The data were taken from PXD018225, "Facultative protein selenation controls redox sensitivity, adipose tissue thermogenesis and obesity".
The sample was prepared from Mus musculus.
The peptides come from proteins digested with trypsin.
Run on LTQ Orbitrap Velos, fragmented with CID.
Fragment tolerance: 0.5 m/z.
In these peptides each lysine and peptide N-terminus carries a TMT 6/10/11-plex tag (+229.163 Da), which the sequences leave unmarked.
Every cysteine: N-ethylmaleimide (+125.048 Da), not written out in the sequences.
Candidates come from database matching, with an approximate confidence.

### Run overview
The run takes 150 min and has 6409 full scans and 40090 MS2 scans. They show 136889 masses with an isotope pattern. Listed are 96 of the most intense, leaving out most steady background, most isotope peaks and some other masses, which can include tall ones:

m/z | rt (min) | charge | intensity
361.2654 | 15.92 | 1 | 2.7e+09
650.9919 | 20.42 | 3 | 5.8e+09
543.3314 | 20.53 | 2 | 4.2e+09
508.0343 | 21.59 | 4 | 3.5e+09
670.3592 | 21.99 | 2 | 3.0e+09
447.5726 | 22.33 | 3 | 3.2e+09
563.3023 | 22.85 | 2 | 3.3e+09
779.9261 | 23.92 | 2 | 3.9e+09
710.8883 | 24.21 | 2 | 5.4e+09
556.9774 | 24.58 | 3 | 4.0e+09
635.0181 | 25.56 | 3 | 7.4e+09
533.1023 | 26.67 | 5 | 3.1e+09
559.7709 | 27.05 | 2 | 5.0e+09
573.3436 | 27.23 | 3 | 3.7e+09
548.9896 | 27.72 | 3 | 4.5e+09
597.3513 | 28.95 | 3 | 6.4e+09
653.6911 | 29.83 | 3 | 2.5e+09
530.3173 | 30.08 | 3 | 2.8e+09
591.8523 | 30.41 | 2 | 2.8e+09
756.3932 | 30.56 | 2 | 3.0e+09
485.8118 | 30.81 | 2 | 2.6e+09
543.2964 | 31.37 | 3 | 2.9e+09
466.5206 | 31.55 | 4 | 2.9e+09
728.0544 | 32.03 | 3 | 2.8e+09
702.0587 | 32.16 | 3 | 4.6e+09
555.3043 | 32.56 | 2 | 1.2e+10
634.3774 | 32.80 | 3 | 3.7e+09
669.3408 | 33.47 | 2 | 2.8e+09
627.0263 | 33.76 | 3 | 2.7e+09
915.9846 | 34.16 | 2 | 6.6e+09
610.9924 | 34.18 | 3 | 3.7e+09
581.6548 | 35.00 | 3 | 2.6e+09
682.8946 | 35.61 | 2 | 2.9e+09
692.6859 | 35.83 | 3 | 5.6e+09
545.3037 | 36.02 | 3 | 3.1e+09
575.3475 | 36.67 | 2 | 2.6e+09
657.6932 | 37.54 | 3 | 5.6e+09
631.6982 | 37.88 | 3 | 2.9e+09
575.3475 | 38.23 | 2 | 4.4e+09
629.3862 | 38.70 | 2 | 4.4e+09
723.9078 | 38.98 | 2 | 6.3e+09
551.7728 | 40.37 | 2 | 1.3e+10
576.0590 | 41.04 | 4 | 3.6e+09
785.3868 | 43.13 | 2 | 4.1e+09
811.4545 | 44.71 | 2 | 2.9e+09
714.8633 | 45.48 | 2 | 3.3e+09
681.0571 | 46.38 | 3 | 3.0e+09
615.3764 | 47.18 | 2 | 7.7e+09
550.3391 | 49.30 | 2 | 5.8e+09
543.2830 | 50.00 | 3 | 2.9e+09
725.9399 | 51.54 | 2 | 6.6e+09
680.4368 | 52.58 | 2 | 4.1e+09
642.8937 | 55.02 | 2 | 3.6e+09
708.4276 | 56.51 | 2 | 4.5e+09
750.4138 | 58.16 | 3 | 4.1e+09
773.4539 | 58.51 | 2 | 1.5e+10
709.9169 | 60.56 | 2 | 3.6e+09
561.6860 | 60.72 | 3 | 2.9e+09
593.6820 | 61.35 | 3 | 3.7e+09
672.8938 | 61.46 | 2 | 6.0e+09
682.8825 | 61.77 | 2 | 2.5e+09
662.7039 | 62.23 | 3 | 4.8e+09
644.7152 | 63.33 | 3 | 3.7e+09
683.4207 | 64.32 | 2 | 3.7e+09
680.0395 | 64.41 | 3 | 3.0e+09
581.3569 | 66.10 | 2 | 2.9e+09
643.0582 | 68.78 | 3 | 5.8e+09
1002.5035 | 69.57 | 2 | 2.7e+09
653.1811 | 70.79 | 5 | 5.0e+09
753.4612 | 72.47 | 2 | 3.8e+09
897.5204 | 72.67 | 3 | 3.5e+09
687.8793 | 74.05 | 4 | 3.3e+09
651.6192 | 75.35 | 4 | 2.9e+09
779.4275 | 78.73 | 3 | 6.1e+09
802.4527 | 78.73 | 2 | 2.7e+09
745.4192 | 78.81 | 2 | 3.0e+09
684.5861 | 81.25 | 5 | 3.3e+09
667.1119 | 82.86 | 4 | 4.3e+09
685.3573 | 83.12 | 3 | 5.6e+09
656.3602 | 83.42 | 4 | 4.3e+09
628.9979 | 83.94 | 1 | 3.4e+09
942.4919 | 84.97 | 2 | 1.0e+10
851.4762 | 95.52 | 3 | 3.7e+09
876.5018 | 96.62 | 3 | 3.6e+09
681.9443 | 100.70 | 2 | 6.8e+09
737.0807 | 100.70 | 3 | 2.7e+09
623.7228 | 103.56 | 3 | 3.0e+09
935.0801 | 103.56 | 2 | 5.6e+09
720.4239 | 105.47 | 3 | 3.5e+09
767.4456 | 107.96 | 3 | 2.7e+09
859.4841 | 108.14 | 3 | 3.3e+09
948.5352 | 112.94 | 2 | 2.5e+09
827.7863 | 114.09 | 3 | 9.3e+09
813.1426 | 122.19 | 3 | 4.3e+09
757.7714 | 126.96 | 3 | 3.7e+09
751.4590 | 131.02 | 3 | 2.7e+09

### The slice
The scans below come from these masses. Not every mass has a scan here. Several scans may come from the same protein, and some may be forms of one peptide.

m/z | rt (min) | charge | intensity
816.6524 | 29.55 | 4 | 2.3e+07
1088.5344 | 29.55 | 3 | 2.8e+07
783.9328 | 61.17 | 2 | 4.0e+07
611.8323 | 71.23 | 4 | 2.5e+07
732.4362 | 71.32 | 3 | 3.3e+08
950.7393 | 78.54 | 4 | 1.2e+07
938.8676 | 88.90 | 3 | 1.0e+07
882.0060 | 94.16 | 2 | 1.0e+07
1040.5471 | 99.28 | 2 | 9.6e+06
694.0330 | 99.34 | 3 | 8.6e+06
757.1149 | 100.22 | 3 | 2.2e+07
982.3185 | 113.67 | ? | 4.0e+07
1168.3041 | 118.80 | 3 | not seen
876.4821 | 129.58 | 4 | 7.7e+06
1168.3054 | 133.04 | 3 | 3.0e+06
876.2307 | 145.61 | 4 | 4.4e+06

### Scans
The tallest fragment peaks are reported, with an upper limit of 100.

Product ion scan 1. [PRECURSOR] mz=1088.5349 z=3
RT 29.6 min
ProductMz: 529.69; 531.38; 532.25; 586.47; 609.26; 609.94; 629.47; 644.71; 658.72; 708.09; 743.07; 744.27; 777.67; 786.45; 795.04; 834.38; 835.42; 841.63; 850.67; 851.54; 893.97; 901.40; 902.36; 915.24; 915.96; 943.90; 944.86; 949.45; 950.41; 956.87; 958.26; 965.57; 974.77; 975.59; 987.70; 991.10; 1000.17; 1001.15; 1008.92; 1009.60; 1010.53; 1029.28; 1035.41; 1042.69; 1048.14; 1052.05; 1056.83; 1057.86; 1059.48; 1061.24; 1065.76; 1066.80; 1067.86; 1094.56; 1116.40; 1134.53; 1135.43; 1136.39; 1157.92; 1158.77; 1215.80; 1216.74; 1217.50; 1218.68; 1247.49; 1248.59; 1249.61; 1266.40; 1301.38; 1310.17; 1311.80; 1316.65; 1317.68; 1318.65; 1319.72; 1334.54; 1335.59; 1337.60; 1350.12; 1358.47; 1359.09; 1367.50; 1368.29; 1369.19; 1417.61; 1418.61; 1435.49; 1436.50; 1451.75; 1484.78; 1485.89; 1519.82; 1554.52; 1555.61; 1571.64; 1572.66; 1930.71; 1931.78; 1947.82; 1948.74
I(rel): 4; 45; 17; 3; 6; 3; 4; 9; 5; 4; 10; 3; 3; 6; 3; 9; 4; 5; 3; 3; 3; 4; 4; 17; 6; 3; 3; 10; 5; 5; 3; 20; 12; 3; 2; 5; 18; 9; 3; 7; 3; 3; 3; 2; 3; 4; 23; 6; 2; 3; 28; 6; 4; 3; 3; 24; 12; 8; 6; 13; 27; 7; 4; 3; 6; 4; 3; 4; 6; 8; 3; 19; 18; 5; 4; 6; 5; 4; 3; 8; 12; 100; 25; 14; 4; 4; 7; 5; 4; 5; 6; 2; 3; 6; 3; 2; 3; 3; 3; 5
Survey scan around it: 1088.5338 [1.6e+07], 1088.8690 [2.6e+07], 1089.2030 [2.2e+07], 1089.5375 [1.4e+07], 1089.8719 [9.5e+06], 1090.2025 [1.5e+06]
Candidate: GKEESCVPASQETSLGQDTSDPASTR
Conf.: high, 99%
Protein: A-kinase anchor protein 1, mitochondrial (Akap1, O08715)
Annotated peaks:
- 1367.50: b21++
- 531.38: y5+
- 1065.76: b15++
- 1215.80: b18++
- 1134.53: y11+
- 1056.83: b15-H2O++
- 965.57: b13++ or y19-H2O++
- 1316.65: b7+ or y13-H2O+
- 1000.17: b14-H2O++
- 532.25: y5+ isotope
- 915.24: b12++
- 1135.43: y11+ isotope
- 974.77: y19++
- 949.45: y9+
- 743.07: b9++
- 834.38: y8+
- 1358.47: b21-H2O++
- 786.45: b10++
- 1484.78: b9+
- 1948.74: y19+ isotope
- 950.41: y9+ isotope
- 835.42: y8+ isotope
- 1947.82: y19+
- 1059.48: y10-H2O+

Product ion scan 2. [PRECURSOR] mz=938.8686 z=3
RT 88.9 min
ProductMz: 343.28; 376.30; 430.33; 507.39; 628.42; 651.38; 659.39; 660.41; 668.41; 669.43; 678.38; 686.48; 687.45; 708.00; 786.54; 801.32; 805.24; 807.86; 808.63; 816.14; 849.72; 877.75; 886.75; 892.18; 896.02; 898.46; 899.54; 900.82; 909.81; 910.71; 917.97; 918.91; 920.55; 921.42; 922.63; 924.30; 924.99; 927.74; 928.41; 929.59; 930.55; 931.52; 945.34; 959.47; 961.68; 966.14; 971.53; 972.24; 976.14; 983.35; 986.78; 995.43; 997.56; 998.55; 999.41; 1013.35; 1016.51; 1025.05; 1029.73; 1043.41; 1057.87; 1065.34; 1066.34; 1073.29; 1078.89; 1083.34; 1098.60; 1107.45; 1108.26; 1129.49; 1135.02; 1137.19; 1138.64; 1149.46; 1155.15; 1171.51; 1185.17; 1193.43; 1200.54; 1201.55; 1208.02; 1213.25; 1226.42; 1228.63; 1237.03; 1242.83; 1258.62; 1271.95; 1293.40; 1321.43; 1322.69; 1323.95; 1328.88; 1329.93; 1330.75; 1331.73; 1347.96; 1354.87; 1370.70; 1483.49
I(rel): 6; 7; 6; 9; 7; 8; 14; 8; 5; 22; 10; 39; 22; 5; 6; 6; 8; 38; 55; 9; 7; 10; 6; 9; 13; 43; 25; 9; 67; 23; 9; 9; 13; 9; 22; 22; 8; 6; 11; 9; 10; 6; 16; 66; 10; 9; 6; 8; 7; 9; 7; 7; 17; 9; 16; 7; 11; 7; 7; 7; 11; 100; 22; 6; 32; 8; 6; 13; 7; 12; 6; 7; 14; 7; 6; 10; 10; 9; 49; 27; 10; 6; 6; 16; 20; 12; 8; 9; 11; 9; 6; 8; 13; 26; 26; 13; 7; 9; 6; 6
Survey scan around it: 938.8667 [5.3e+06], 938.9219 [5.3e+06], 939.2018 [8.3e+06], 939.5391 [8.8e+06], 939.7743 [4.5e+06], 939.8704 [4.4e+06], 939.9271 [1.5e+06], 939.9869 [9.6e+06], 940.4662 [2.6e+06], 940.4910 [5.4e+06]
Candidate: LSQTPESLDFLKVPDQGVAGVR
Conf.: high, 99%
Protein: Unconventional myosin-Ie (Myo1e, E9Q634)
Annotated peaks:
- 1065.34: b15++
- 909.81: b12++
- 959.47: b13++
- 1200.54: b9+
- 898.46: y9+
- 686.48: y7+
- 807.86: y13++
- 1078.89: y18++
- 1201.55: b9+ isotope
- 899.54: y9+ isotope
- 687.45: y7+ isotope
- 1237.03: y21++
- 997.56: y10+
- 659.39: b4+
- 1129.49: y19++ or b16++
- 1242.83: b19++
- 678.38: y11++
- 1193.43: y20++
- 998.55: y10+ isotope
- 1354.87: y11+
- 430.33: b2+
- 343.28: b1+
- 801.32: y8+
- 668.41: y7-H2O+

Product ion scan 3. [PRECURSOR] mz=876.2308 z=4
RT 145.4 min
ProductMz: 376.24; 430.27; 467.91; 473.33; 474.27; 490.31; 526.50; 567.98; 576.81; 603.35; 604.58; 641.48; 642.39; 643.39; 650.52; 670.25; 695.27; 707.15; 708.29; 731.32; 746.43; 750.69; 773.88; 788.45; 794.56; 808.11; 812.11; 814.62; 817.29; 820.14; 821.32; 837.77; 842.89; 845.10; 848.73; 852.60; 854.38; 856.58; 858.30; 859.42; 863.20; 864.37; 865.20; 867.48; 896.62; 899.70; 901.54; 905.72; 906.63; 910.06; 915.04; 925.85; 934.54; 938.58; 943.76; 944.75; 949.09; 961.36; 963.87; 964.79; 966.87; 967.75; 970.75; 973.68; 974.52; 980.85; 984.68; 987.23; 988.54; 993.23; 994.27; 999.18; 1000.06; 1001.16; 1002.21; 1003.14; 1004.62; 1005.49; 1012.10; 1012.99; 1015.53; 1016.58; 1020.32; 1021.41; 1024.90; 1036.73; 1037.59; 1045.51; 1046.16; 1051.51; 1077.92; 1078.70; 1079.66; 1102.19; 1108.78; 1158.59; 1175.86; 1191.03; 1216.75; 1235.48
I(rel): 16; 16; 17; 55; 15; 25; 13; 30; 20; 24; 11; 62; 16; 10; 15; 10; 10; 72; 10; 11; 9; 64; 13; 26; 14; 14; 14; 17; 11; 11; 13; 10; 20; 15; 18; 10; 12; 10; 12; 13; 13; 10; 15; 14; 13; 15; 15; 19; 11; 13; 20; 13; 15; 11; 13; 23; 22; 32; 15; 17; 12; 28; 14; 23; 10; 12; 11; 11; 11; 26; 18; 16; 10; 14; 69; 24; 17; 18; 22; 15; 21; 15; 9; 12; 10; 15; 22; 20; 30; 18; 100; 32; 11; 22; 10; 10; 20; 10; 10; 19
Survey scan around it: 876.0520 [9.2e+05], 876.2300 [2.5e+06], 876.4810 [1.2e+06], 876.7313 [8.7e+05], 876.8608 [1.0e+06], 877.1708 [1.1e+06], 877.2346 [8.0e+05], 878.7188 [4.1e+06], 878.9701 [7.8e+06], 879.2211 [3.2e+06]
Candidate: TVPPAVTGVTFLSGGQSEEEASINLNAINK
Conf.: high, 99%
Protein: Fructose-bisphosphate aldolase A (Aldoa, P05064)
Annotated peaks:
- 707.15: b12++
- 1002.21: y17++
- 750.69: b13++
- 473.33: y2-NH3+
- 788.45: y5+
- 490.31: y2+
- 603.35: y3+
- 973.68: y16++
- 1102.19: y19++
- 1015.53: y7+
- 1045.51: y18++
- 1175.86: y20++
- 915.04: b17++
- 1051.51: b9+
- 376.24: y1+
- 430.27: b2+
- 934.54: b8-H2O+
- 474.27: y2-NH3+ isotope
- 1016.58: y7+ isotope
- 901.54: y6+
- 794.56: b6+
- 695.27: b5+
- 1108.78: b20++

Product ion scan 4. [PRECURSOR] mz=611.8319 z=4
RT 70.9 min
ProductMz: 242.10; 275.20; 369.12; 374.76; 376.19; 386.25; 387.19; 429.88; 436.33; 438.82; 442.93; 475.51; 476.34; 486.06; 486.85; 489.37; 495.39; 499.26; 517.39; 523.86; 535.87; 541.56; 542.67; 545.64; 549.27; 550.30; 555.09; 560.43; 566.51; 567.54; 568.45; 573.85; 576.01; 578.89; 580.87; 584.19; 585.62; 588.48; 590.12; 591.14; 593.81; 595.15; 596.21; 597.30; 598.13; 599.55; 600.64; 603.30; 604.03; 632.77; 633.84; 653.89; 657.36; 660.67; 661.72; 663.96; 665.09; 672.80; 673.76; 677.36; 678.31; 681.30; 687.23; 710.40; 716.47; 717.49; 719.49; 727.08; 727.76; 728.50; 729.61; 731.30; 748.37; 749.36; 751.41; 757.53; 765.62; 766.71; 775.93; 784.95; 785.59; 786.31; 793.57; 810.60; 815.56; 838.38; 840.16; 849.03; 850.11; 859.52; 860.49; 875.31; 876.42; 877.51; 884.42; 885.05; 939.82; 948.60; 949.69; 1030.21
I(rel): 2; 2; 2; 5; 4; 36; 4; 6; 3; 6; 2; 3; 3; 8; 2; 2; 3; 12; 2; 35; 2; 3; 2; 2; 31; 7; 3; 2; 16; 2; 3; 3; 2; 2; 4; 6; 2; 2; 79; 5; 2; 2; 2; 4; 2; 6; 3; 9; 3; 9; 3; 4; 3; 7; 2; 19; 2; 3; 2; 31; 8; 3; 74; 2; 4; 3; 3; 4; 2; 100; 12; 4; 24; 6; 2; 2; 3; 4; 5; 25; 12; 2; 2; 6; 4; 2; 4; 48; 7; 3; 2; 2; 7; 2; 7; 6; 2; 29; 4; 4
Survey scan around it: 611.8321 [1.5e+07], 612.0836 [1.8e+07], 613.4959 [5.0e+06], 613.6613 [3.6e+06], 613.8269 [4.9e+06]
Candidate: DIILREDLEELQAQYPNR
Conf.: high, 99%
Protein: NADH-cytochrome b5 reductase 1 (Cyb5r1, Q9DB73)
Annotated peaks:
- 728.50: b10++
- 849.03: b12++
- 386.25: y3+
- 549.27: y4+
- 677.36: y5+
- 948.60: b14++
- 784.95: b11++
- 748.37: y6+
- 663.96: b9++
- 678.31: y5+ isotope
- 876.42: y7+
- 550.30: y4+ isotope
- 749.36: y6+ isotope
- 387.19: y3+ isotope
- 877.51: y7+ isotope

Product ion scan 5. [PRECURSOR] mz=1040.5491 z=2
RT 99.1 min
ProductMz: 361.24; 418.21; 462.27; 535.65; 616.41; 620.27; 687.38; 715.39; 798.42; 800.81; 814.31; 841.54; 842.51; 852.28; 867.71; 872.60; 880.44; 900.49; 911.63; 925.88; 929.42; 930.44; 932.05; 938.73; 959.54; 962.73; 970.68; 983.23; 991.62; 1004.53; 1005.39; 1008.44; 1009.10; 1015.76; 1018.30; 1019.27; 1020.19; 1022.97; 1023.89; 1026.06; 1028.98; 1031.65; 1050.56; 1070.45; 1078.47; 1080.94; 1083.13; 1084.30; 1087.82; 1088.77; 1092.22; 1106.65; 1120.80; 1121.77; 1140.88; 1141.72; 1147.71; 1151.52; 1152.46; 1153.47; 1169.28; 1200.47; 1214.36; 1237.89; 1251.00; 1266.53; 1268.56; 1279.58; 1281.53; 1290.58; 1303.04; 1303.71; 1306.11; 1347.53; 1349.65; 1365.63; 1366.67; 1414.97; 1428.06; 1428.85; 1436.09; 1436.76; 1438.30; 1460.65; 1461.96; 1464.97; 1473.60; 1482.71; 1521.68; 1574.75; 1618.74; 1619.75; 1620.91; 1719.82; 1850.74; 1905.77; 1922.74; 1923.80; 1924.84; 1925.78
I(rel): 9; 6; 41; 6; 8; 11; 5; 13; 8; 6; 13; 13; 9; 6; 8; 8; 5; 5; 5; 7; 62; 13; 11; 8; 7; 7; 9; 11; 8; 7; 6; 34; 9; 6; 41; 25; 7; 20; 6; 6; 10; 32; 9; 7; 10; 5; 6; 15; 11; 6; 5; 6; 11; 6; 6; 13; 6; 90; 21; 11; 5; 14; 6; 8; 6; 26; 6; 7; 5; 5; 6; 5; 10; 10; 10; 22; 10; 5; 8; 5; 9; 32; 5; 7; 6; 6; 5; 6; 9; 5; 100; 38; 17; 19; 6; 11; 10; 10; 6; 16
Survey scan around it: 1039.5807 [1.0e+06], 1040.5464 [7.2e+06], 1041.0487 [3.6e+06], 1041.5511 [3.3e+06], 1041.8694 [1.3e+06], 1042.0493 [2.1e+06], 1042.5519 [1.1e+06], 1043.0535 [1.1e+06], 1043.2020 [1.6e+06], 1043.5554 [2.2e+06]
Candidate: MTPGVVDTGLFINMAER
Conf.: high, 99%
Protein: Ribose-5-phosphate isomerase (Rpia, P47968)
Annotated peaks:
- 1618.74: y15+
- 1151.52: y10+
- 929.42: b7+
- 462.27: b2+
- 1619.75: y15+ isotope
- 1031.65: parent-H2O++
- 1266.53: y11+
- 1365.63: y12+
- 1152.46: y10+ isotope
- 1719.82: y16+
- 1200.47: b10+
- 814.31: b6+
- 715.39: b5+
- 930.44: b7+ isotope
- 1905.77: b16+
- 620.27: y5+
- 1366.67: y12+ isotope
- 1347.53: b11+ or y12-H2O+
- 1521.68: y14+
- 361.24: b1+
- 1050.56: y9+
- 616.41: b4+
- 1070.45: b9-NH3+
- 1460.65: b12+
- 880.44: y7+
- 687.38: a5+
- 1574.75: b13+

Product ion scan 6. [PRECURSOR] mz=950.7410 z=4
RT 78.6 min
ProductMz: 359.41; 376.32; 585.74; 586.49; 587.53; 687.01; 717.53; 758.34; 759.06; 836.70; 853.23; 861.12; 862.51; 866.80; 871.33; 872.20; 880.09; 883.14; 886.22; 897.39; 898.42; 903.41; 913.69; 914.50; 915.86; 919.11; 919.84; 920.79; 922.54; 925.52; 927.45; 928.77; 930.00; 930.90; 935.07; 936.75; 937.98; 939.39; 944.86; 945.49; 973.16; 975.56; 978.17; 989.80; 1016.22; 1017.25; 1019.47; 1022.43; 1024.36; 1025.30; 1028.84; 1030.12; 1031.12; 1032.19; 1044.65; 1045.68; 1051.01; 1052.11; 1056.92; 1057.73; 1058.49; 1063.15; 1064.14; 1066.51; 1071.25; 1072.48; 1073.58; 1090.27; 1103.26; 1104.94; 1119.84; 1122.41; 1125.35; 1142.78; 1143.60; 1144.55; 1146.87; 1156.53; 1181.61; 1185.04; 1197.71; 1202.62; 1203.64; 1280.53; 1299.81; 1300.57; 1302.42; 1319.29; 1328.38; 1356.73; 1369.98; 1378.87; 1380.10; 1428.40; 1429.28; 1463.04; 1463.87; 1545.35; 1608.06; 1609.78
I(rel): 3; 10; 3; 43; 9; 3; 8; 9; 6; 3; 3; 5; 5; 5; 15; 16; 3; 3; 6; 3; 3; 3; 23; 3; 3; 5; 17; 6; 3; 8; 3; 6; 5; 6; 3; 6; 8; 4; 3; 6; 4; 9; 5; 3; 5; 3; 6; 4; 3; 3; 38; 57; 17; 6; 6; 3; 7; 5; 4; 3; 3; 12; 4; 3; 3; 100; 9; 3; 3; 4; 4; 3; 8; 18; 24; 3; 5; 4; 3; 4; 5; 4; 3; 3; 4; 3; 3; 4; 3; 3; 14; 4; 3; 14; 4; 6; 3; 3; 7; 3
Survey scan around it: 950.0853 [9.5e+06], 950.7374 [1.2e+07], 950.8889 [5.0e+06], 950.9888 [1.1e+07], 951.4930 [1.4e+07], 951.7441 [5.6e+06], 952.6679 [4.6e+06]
Candidate: RAQRPTATYCAVTDGIPEPSEGTVCMPLK
Conf.: high, 99%
Protein: Mitochondrial mRNA pseudouridine synthase Rpusd3 (Rpusd3, Q14AI6)
Annotated peaks:
- 1072.48: b26+++
- 1030.12: b16++
- 586.49: y3+
- 1028.84: b25+++
- 913.69: b23-H2O+++
- 919.84: b23+++ or y14-NH3++
- 871.33: y13++
- 1369.98: b23-H2O++
- 1428.40: b24++
- 376.32: y1+
- 587.53: y3+ isotope
- 758.34: y11++
- 717.53: y4+
- 1044.65: y6+
- 1378.87: b23++
- 1299.81: b21++
- 1202.62: y8+
- 1203.64: y8+ isotope
- 1045.68: y6+ isotope
- 1328.38: b22++

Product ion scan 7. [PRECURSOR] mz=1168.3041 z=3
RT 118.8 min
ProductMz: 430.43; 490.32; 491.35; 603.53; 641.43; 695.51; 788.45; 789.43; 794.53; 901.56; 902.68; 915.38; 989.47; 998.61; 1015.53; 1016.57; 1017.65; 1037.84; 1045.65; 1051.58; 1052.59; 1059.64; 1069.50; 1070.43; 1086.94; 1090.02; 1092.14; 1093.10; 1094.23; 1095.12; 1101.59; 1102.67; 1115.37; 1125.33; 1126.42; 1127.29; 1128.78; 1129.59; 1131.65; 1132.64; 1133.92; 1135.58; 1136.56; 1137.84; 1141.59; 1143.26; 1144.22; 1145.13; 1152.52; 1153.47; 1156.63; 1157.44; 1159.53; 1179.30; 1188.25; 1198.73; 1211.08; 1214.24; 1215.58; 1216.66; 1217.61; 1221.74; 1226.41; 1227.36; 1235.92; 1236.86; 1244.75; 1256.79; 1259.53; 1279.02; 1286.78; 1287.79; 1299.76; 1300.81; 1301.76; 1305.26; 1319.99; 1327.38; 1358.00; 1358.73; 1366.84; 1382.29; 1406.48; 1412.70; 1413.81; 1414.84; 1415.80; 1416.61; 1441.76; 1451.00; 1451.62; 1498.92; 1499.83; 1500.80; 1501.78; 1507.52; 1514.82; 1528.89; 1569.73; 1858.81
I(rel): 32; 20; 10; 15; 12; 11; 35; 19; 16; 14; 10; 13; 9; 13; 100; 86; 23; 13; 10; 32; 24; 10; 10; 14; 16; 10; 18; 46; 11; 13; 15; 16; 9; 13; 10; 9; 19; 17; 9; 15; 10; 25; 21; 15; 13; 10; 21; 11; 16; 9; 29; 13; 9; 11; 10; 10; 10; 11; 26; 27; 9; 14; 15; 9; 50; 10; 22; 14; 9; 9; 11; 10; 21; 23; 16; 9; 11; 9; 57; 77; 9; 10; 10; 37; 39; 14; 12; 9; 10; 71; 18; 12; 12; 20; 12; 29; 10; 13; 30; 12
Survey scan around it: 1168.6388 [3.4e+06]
Compared with scan 3, the neutral mass is about 1.00 Da heavier. The peaks in common include scan 3's b9+, b17++, y2+, y3+, y5+, y6+, y7+ and y19++.
Candidate: TVPPAVTGVTFLSGGQ[+0.9840]SEEEASINLNAINK
Conf.: low, 55%
Competing matches: TVPPAVTGVTFLSGGQSEEEASINLNAINK selected as M+1 (very low, 20%); TVPPAVTGVTFLSGGQSEEEASIN[+0.9840]LNAINK (very low, 5%); anything else (very low, 20%)
Protein: Fructose-bisphosphate aldolase A (Aldoa, P05064), if the peptide is right
Annotated peaks for the leading candidate:
- 1015.53: y7+
- 1451.00: b27++
- 1358.00: b25++
- 1235.92: b23-H2O++
- 1413.81: b12+ isotope
- 1412.70: b12+
- 788.45: y5+
- 1051.58: b9+
- 430.43: b2+
- 1507.52: b28++
- 1215.58: y9+
- 1052.59: b9+ isotope
- 1244.75: b23++
- 1299.76: b11+
- 490.32: y2+
- 1128.78: y8+
- 789.43: y5+ isotope
- 1129.59: y8+ isotope
- 1152.52: b10+
- 794.53: b6+
- 1102.67: y19++
- 603.53: y3+
- 901.56: y6+
- 915.38: b17++
- 1499.83: b13+
- 695.51: b5+
- 1286.78: y10+
- 1188.25: b22++
- 1287.79: y10+ isotope
- 902.68: y6+ isotope
- 1153.47: b10+ isotope

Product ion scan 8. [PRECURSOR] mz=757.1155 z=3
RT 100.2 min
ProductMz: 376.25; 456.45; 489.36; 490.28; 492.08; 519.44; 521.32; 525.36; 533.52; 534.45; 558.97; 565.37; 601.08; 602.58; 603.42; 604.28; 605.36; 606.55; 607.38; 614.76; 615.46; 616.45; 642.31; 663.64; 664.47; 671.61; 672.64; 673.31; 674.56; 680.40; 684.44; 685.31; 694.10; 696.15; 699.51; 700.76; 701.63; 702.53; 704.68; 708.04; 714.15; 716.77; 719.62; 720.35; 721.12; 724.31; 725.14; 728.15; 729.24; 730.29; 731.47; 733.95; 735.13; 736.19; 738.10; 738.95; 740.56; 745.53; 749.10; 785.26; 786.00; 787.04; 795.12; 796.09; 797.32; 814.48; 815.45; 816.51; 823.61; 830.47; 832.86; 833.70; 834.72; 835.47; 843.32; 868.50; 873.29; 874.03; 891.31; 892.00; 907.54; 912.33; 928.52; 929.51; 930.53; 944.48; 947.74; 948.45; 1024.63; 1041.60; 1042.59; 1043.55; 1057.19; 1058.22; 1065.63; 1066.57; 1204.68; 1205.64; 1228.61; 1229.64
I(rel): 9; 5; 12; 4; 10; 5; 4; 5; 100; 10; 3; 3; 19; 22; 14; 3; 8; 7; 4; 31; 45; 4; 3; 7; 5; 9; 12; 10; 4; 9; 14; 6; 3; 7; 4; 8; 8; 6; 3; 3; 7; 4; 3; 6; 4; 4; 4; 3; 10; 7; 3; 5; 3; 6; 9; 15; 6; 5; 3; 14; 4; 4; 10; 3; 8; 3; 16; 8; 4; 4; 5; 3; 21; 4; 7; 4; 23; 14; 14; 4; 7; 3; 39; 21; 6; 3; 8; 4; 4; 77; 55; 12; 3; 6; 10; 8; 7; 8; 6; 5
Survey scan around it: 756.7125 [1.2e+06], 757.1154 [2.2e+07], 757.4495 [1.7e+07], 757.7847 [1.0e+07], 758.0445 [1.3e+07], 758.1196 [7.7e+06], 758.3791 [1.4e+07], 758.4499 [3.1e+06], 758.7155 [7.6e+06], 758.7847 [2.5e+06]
Candidate: MMLPIIHYPNEVIIK
Conf.: high, 99%
Protein: NAD(P)H oxidoreductase RTN4IP1, mitochondrial (Rtn4ip1, Q924D0)
Annotated peaks:
- 533.52: b7++
- 1041.60: y7+
- 1042.59: y7+ isotope
- 928.52: b6+
- 614.76: b8++
- 929.51: b6+ isotope
- 834.72: b12++
- 815.45: b5+
- 684.44: y4-NH3+ or b4-H2O+
- 891.31: b13++
- 785.26: b11++
- 489.36: y2+
- 492.08: b2+
- 1065.63: b7+
- 671.61: y9++
- 376.25: y1+
- 701.63: y4+
- 816.51: b5+ isotope
- 1066.57: b7+ isotope
- 605.36: b3+
- 1204.68: y8+
- 720.35: b10++
- 1228.61: b8+
- 1229.64: b8+ isotope
- 830.47: y5+
- 521.32: y7++
- 490.28: y2+ isotope
- 944.48: y6+

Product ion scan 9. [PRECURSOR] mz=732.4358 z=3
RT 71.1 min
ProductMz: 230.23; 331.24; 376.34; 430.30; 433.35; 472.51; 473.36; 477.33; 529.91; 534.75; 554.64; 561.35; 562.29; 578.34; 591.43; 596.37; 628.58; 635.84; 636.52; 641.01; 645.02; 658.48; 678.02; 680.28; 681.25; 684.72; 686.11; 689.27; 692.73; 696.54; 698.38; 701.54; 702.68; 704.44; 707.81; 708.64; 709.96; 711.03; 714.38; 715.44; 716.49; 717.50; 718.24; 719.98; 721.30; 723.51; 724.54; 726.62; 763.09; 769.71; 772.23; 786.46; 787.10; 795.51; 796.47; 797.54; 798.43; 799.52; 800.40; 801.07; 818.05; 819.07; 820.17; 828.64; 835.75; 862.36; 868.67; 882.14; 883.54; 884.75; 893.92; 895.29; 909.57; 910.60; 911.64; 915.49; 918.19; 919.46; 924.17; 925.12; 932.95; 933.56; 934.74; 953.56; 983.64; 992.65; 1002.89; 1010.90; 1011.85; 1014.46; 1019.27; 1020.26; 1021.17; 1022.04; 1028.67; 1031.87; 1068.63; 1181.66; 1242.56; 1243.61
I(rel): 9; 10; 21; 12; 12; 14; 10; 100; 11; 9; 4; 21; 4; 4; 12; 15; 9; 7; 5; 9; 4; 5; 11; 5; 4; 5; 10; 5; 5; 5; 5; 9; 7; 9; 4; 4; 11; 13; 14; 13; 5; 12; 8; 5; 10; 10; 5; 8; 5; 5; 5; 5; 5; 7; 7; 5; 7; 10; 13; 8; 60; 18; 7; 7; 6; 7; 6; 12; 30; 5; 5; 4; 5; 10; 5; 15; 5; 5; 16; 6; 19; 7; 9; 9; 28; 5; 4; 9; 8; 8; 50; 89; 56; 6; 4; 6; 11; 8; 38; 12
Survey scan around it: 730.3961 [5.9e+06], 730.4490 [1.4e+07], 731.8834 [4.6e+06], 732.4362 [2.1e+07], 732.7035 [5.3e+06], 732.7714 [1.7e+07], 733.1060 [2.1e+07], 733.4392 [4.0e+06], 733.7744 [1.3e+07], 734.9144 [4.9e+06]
Candidate: TVMPAWVIDKYGK
Conf.: high, 99%
Protein: NAD(P)H oxidoreductase RTN4IP1, mitochondrial (Rtn4ip1, Q924D0)
Annotated peaks:
- 477.33: y4++
- 818.05: y10++
- 1242.56: b9+
- 883.54: y11++
- 376.34: y1+
- 561.35: b3+
- 932.95: y12++
- 924.17: y12-H2O++
- 596.37: y3+
- 915.49: b6+
- 800.40: b10++
- 430.30: b2+
- 591.43: y6++
- 882.14: b11++
- 433.35: y2+
- 1243.61: b9+ isotope
- 1068.63: y5+
- 331.24: b1+
- 910.60: b12++
- 641.01: y7++
- 953.56: y4+
- 726.62: parent-H2O+++
- 1181.66: y6+
- 769.71: y9++
- 658.48: b4+
- 562.29: b3+ isotope
- 578.34: y3-H2O+

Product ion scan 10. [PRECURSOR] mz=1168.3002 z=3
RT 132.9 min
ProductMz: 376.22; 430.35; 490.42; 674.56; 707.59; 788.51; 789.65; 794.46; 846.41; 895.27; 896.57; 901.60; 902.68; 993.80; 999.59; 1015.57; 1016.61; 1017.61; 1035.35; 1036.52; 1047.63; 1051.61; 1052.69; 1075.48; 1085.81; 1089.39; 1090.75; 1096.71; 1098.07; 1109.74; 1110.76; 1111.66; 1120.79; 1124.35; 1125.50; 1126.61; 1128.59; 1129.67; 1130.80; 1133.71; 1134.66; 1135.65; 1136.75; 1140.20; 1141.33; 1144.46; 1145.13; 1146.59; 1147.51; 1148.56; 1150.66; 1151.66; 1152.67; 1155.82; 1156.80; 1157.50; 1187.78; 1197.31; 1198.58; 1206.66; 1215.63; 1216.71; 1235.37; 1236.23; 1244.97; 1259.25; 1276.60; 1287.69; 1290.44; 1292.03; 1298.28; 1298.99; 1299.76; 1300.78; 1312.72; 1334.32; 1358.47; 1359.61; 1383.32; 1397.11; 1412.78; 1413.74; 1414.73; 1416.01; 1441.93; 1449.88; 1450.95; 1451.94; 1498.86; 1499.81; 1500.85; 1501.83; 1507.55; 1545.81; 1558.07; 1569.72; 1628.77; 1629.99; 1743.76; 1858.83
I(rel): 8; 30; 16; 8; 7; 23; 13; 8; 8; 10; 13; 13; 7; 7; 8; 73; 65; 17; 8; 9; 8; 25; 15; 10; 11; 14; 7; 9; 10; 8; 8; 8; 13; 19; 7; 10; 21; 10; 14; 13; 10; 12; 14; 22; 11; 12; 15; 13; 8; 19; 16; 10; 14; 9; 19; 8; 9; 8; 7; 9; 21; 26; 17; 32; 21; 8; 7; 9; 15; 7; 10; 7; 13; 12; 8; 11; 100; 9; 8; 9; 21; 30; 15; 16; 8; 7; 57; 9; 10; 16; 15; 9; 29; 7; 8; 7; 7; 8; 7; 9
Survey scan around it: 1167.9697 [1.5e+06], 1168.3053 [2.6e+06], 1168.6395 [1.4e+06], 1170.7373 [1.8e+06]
Relative to scan 3, this peptide measures about 0.98 Da heavier. The peaks in common include scan 3's b2+, b6+, b9+, y1+, y2+, y5+ and y6+.
Candidate: TVPPAVTGVTFLSGGQSEEEASIN[+0.9840]LNAINK
Conf.: low, 60%
Competing matches: TVPPAVTGVTFLSGGQSEEEASINLN[+0.9840]AINK (very low, 15%); TVPPAVTGVTFLSGGQ[+0.9840]SEEEASINLNAINK (very low, 10%); anything else (very low, 15%)
Protein: Fructose-bisphosphate aldolase A (Aldoa, P05064)
Annotated peaks for the leading candidate:
- 1358.47: b25++
- 1016.61: y7+
- 1450.95: b27++
- 430.35: b2+
- 1507.55: b28++
- 1216.71: y9+
- 1051.61: b9+
- 788.51: y5+
- 1412.78: b12+
- 1235.37: b23-H2O++
- 1017.61: y7+ isotope
- 1499.81: b13+
- 490.42: y2+
- 1500.85: b13+ isotope
- 1052.69: b9+ isotope
- 1152.67: b10+
- 1299.76: b11+
- 789.65: y5+ isotope
- 901.60: y6+
- 1300.78: b11+ isotope
- 1129.67: y8+
- 1187.78: b22++
- 1287.69: y10+
- 1441.93: b27-H2O++
- 1111.66: y8-H2O+
- 376.22: y1+
- 794.46: b6+
- 674.56: y4+
- 999.59: y7-NH3+
- 902.68: y6+ isotope
- 1545.81: y12+
- 1276.60: y22++

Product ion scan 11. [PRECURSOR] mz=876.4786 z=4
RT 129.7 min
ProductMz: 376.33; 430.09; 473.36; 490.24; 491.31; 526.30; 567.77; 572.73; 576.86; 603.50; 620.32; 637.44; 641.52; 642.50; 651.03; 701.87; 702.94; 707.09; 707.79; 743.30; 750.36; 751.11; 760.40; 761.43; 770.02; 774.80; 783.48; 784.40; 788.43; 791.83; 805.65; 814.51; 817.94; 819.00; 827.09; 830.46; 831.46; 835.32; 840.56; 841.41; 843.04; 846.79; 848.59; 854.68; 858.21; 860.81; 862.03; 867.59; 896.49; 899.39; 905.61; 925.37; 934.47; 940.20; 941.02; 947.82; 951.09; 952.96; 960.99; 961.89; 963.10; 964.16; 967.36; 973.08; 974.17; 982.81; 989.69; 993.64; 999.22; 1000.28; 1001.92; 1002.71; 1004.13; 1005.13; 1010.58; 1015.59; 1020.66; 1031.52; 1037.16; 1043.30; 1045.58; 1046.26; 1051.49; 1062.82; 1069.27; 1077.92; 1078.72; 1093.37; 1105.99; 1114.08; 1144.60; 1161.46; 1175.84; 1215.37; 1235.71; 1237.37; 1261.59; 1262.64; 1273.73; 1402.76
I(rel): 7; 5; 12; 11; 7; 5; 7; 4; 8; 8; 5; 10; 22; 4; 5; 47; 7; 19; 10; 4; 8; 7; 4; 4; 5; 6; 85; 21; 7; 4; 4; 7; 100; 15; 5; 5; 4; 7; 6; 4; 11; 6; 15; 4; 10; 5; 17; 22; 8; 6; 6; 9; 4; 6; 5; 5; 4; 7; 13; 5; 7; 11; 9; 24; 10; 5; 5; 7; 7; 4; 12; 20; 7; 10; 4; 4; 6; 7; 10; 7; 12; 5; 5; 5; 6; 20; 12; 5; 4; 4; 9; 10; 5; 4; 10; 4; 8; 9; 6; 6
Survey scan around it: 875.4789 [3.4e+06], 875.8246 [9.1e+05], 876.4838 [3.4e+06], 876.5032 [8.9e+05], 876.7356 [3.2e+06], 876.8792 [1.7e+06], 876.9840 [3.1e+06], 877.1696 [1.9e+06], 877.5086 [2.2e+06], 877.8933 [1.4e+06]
Candidate: TVPPAVTGVTFLSGGQSEEEASINLNAINK selected as M+1
Conf.: medium, 65%
Competing matches: TVPPAVTGVTFLSGGQ[+0.9840]SEEEASINLNAINK (very low, 15%); anything else (very low, 20%)
Protein: Fructose-bisphosphate aldolase A (Aldoa, P05064), if the peptide is right
Annotated peaks for the leading candidate:
- 867.59: a7+
- 707.09: b12++
- 1001.92: y17++
- 473.36: y2-NH3+
- 1045.58: y18++
- 490.24: y2+
- 603.50: y3+
- 376.33: y1+
- 788.43: y5+
- 1051.49: b9+
- 1015.59: y7+

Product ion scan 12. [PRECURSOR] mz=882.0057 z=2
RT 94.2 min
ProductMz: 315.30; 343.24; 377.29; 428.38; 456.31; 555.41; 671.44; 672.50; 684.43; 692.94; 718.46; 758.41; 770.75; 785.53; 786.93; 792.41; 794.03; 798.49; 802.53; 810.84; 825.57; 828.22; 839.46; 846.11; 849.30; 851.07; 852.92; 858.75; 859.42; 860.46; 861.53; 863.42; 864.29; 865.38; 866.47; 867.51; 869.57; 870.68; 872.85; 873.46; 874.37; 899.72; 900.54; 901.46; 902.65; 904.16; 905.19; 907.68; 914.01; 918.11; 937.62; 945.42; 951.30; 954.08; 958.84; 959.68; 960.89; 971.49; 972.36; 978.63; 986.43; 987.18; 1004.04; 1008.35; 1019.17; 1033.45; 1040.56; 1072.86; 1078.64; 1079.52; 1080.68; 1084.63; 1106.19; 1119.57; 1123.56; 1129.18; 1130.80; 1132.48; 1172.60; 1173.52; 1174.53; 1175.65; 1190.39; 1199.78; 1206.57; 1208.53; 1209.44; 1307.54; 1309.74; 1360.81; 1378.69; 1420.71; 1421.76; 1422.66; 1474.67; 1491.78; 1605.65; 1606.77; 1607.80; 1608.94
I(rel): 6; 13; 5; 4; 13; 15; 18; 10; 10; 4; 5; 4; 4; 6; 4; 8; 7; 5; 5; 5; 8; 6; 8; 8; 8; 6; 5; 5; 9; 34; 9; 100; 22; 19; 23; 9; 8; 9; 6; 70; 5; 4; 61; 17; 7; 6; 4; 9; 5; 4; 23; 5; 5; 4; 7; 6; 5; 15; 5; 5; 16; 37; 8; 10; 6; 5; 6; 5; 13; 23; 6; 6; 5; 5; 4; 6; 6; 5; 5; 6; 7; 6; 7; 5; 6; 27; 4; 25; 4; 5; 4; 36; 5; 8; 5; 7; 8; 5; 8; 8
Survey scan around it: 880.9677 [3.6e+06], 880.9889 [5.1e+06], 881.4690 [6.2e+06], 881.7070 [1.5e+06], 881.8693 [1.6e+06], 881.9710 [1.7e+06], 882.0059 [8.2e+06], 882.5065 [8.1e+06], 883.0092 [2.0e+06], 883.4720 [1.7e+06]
Candidate: IIVETDAPYFLPR
Conf.: high, 99%
Protein: MKIAA0218 protein (Tatdn2, Q571H2)
Annotated peaks:
- 863.42: y7+
- 873.46: parent-H2O++
- 900.54: b6+
- 1420.71: y12+
- 1208.53: y10+
- 1307.54: y11+
- 1079.52: y9+
- 864.29: y7+ isotope
- 901.46: b6+ isotope
- 971.49: b7+
- 555.41: b3+
- 343.24: b1+
- 456.31: b2+
- 684.43: b4+
- 792.41: y6+
- 1491.78: b11+
- 315.30: a1+
- 1040.56: a8+
- 785.53: b5+
- 1080.68: y9+ isotope
- 1421.76: y12+ isotope
- 972.36: b7+ isotope
- 1209.44: y10+ isotope
- 428.38: a2+
- 1378.69: b10+

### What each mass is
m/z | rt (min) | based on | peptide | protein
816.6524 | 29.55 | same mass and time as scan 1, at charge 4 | GKEESCVPASQETSLGQDTSDPASTR | Akap1
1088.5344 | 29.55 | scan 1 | GKEESCVPASQETSLGQDTSDPASTR | Akap1
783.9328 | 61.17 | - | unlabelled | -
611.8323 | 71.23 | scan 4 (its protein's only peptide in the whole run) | DIILREDLEELQAQYPNR | Cyb5r1 (rests on one peptide)
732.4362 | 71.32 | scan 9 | TVMPAWVIDKYGK | Rtn4ip1
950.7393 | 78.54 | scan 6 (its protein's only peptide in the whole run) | RAQRPTATYCAVTDGIPEPSEGTVCMPLK | Rpusd3 (rests on one peptide)
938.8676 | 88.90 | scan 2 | LSQTPESLDFLKVPDQGVAGVR | Myo1e
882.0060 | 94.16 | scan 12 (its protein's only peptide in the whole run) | IIVETDAPYFLPR | Tatdn2 (rests on one peptide)
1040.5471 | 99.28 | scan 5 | MTPGVVDTGLFINMAER | Rpia
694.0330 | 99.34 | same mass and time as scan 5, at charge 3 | MTPGVVDTGLFINMAER | Rpia
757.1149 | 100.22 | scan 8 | MMLPIIHYPNEVIIK | Rtn4ip1
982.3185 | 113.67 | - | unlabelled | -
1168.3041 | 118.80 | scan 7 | TVPPAVTGVTFLSGGQ[+0.9840]SEEEASINLNAINK (uncertain) | Aldoa, if the peptide is right
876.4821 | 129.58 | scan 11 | TVPPAVTGVTFLSGGQSEEEASINLNAINK selected as M+1 (uncertain) | Aldoa, if the peptide is right
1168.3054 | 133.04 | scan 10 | TVPPAVTGVTFLSGGQSEEEASIN[+0.9840]LNAINK (site uncertain) | Aldoa
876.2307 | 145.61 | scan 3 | TVPPAVTGVTFLSGGQSEEEASINLNAINK | Aldoa

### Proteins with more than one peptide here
- Scans 8 and 9: 2 peptides of NAD(P)H oxidoreductase RTN4IP1, mitochondrial (Rtn4ip1, Q924D0). These scans cover residues 41-53 and 63-77 of its 396 residues.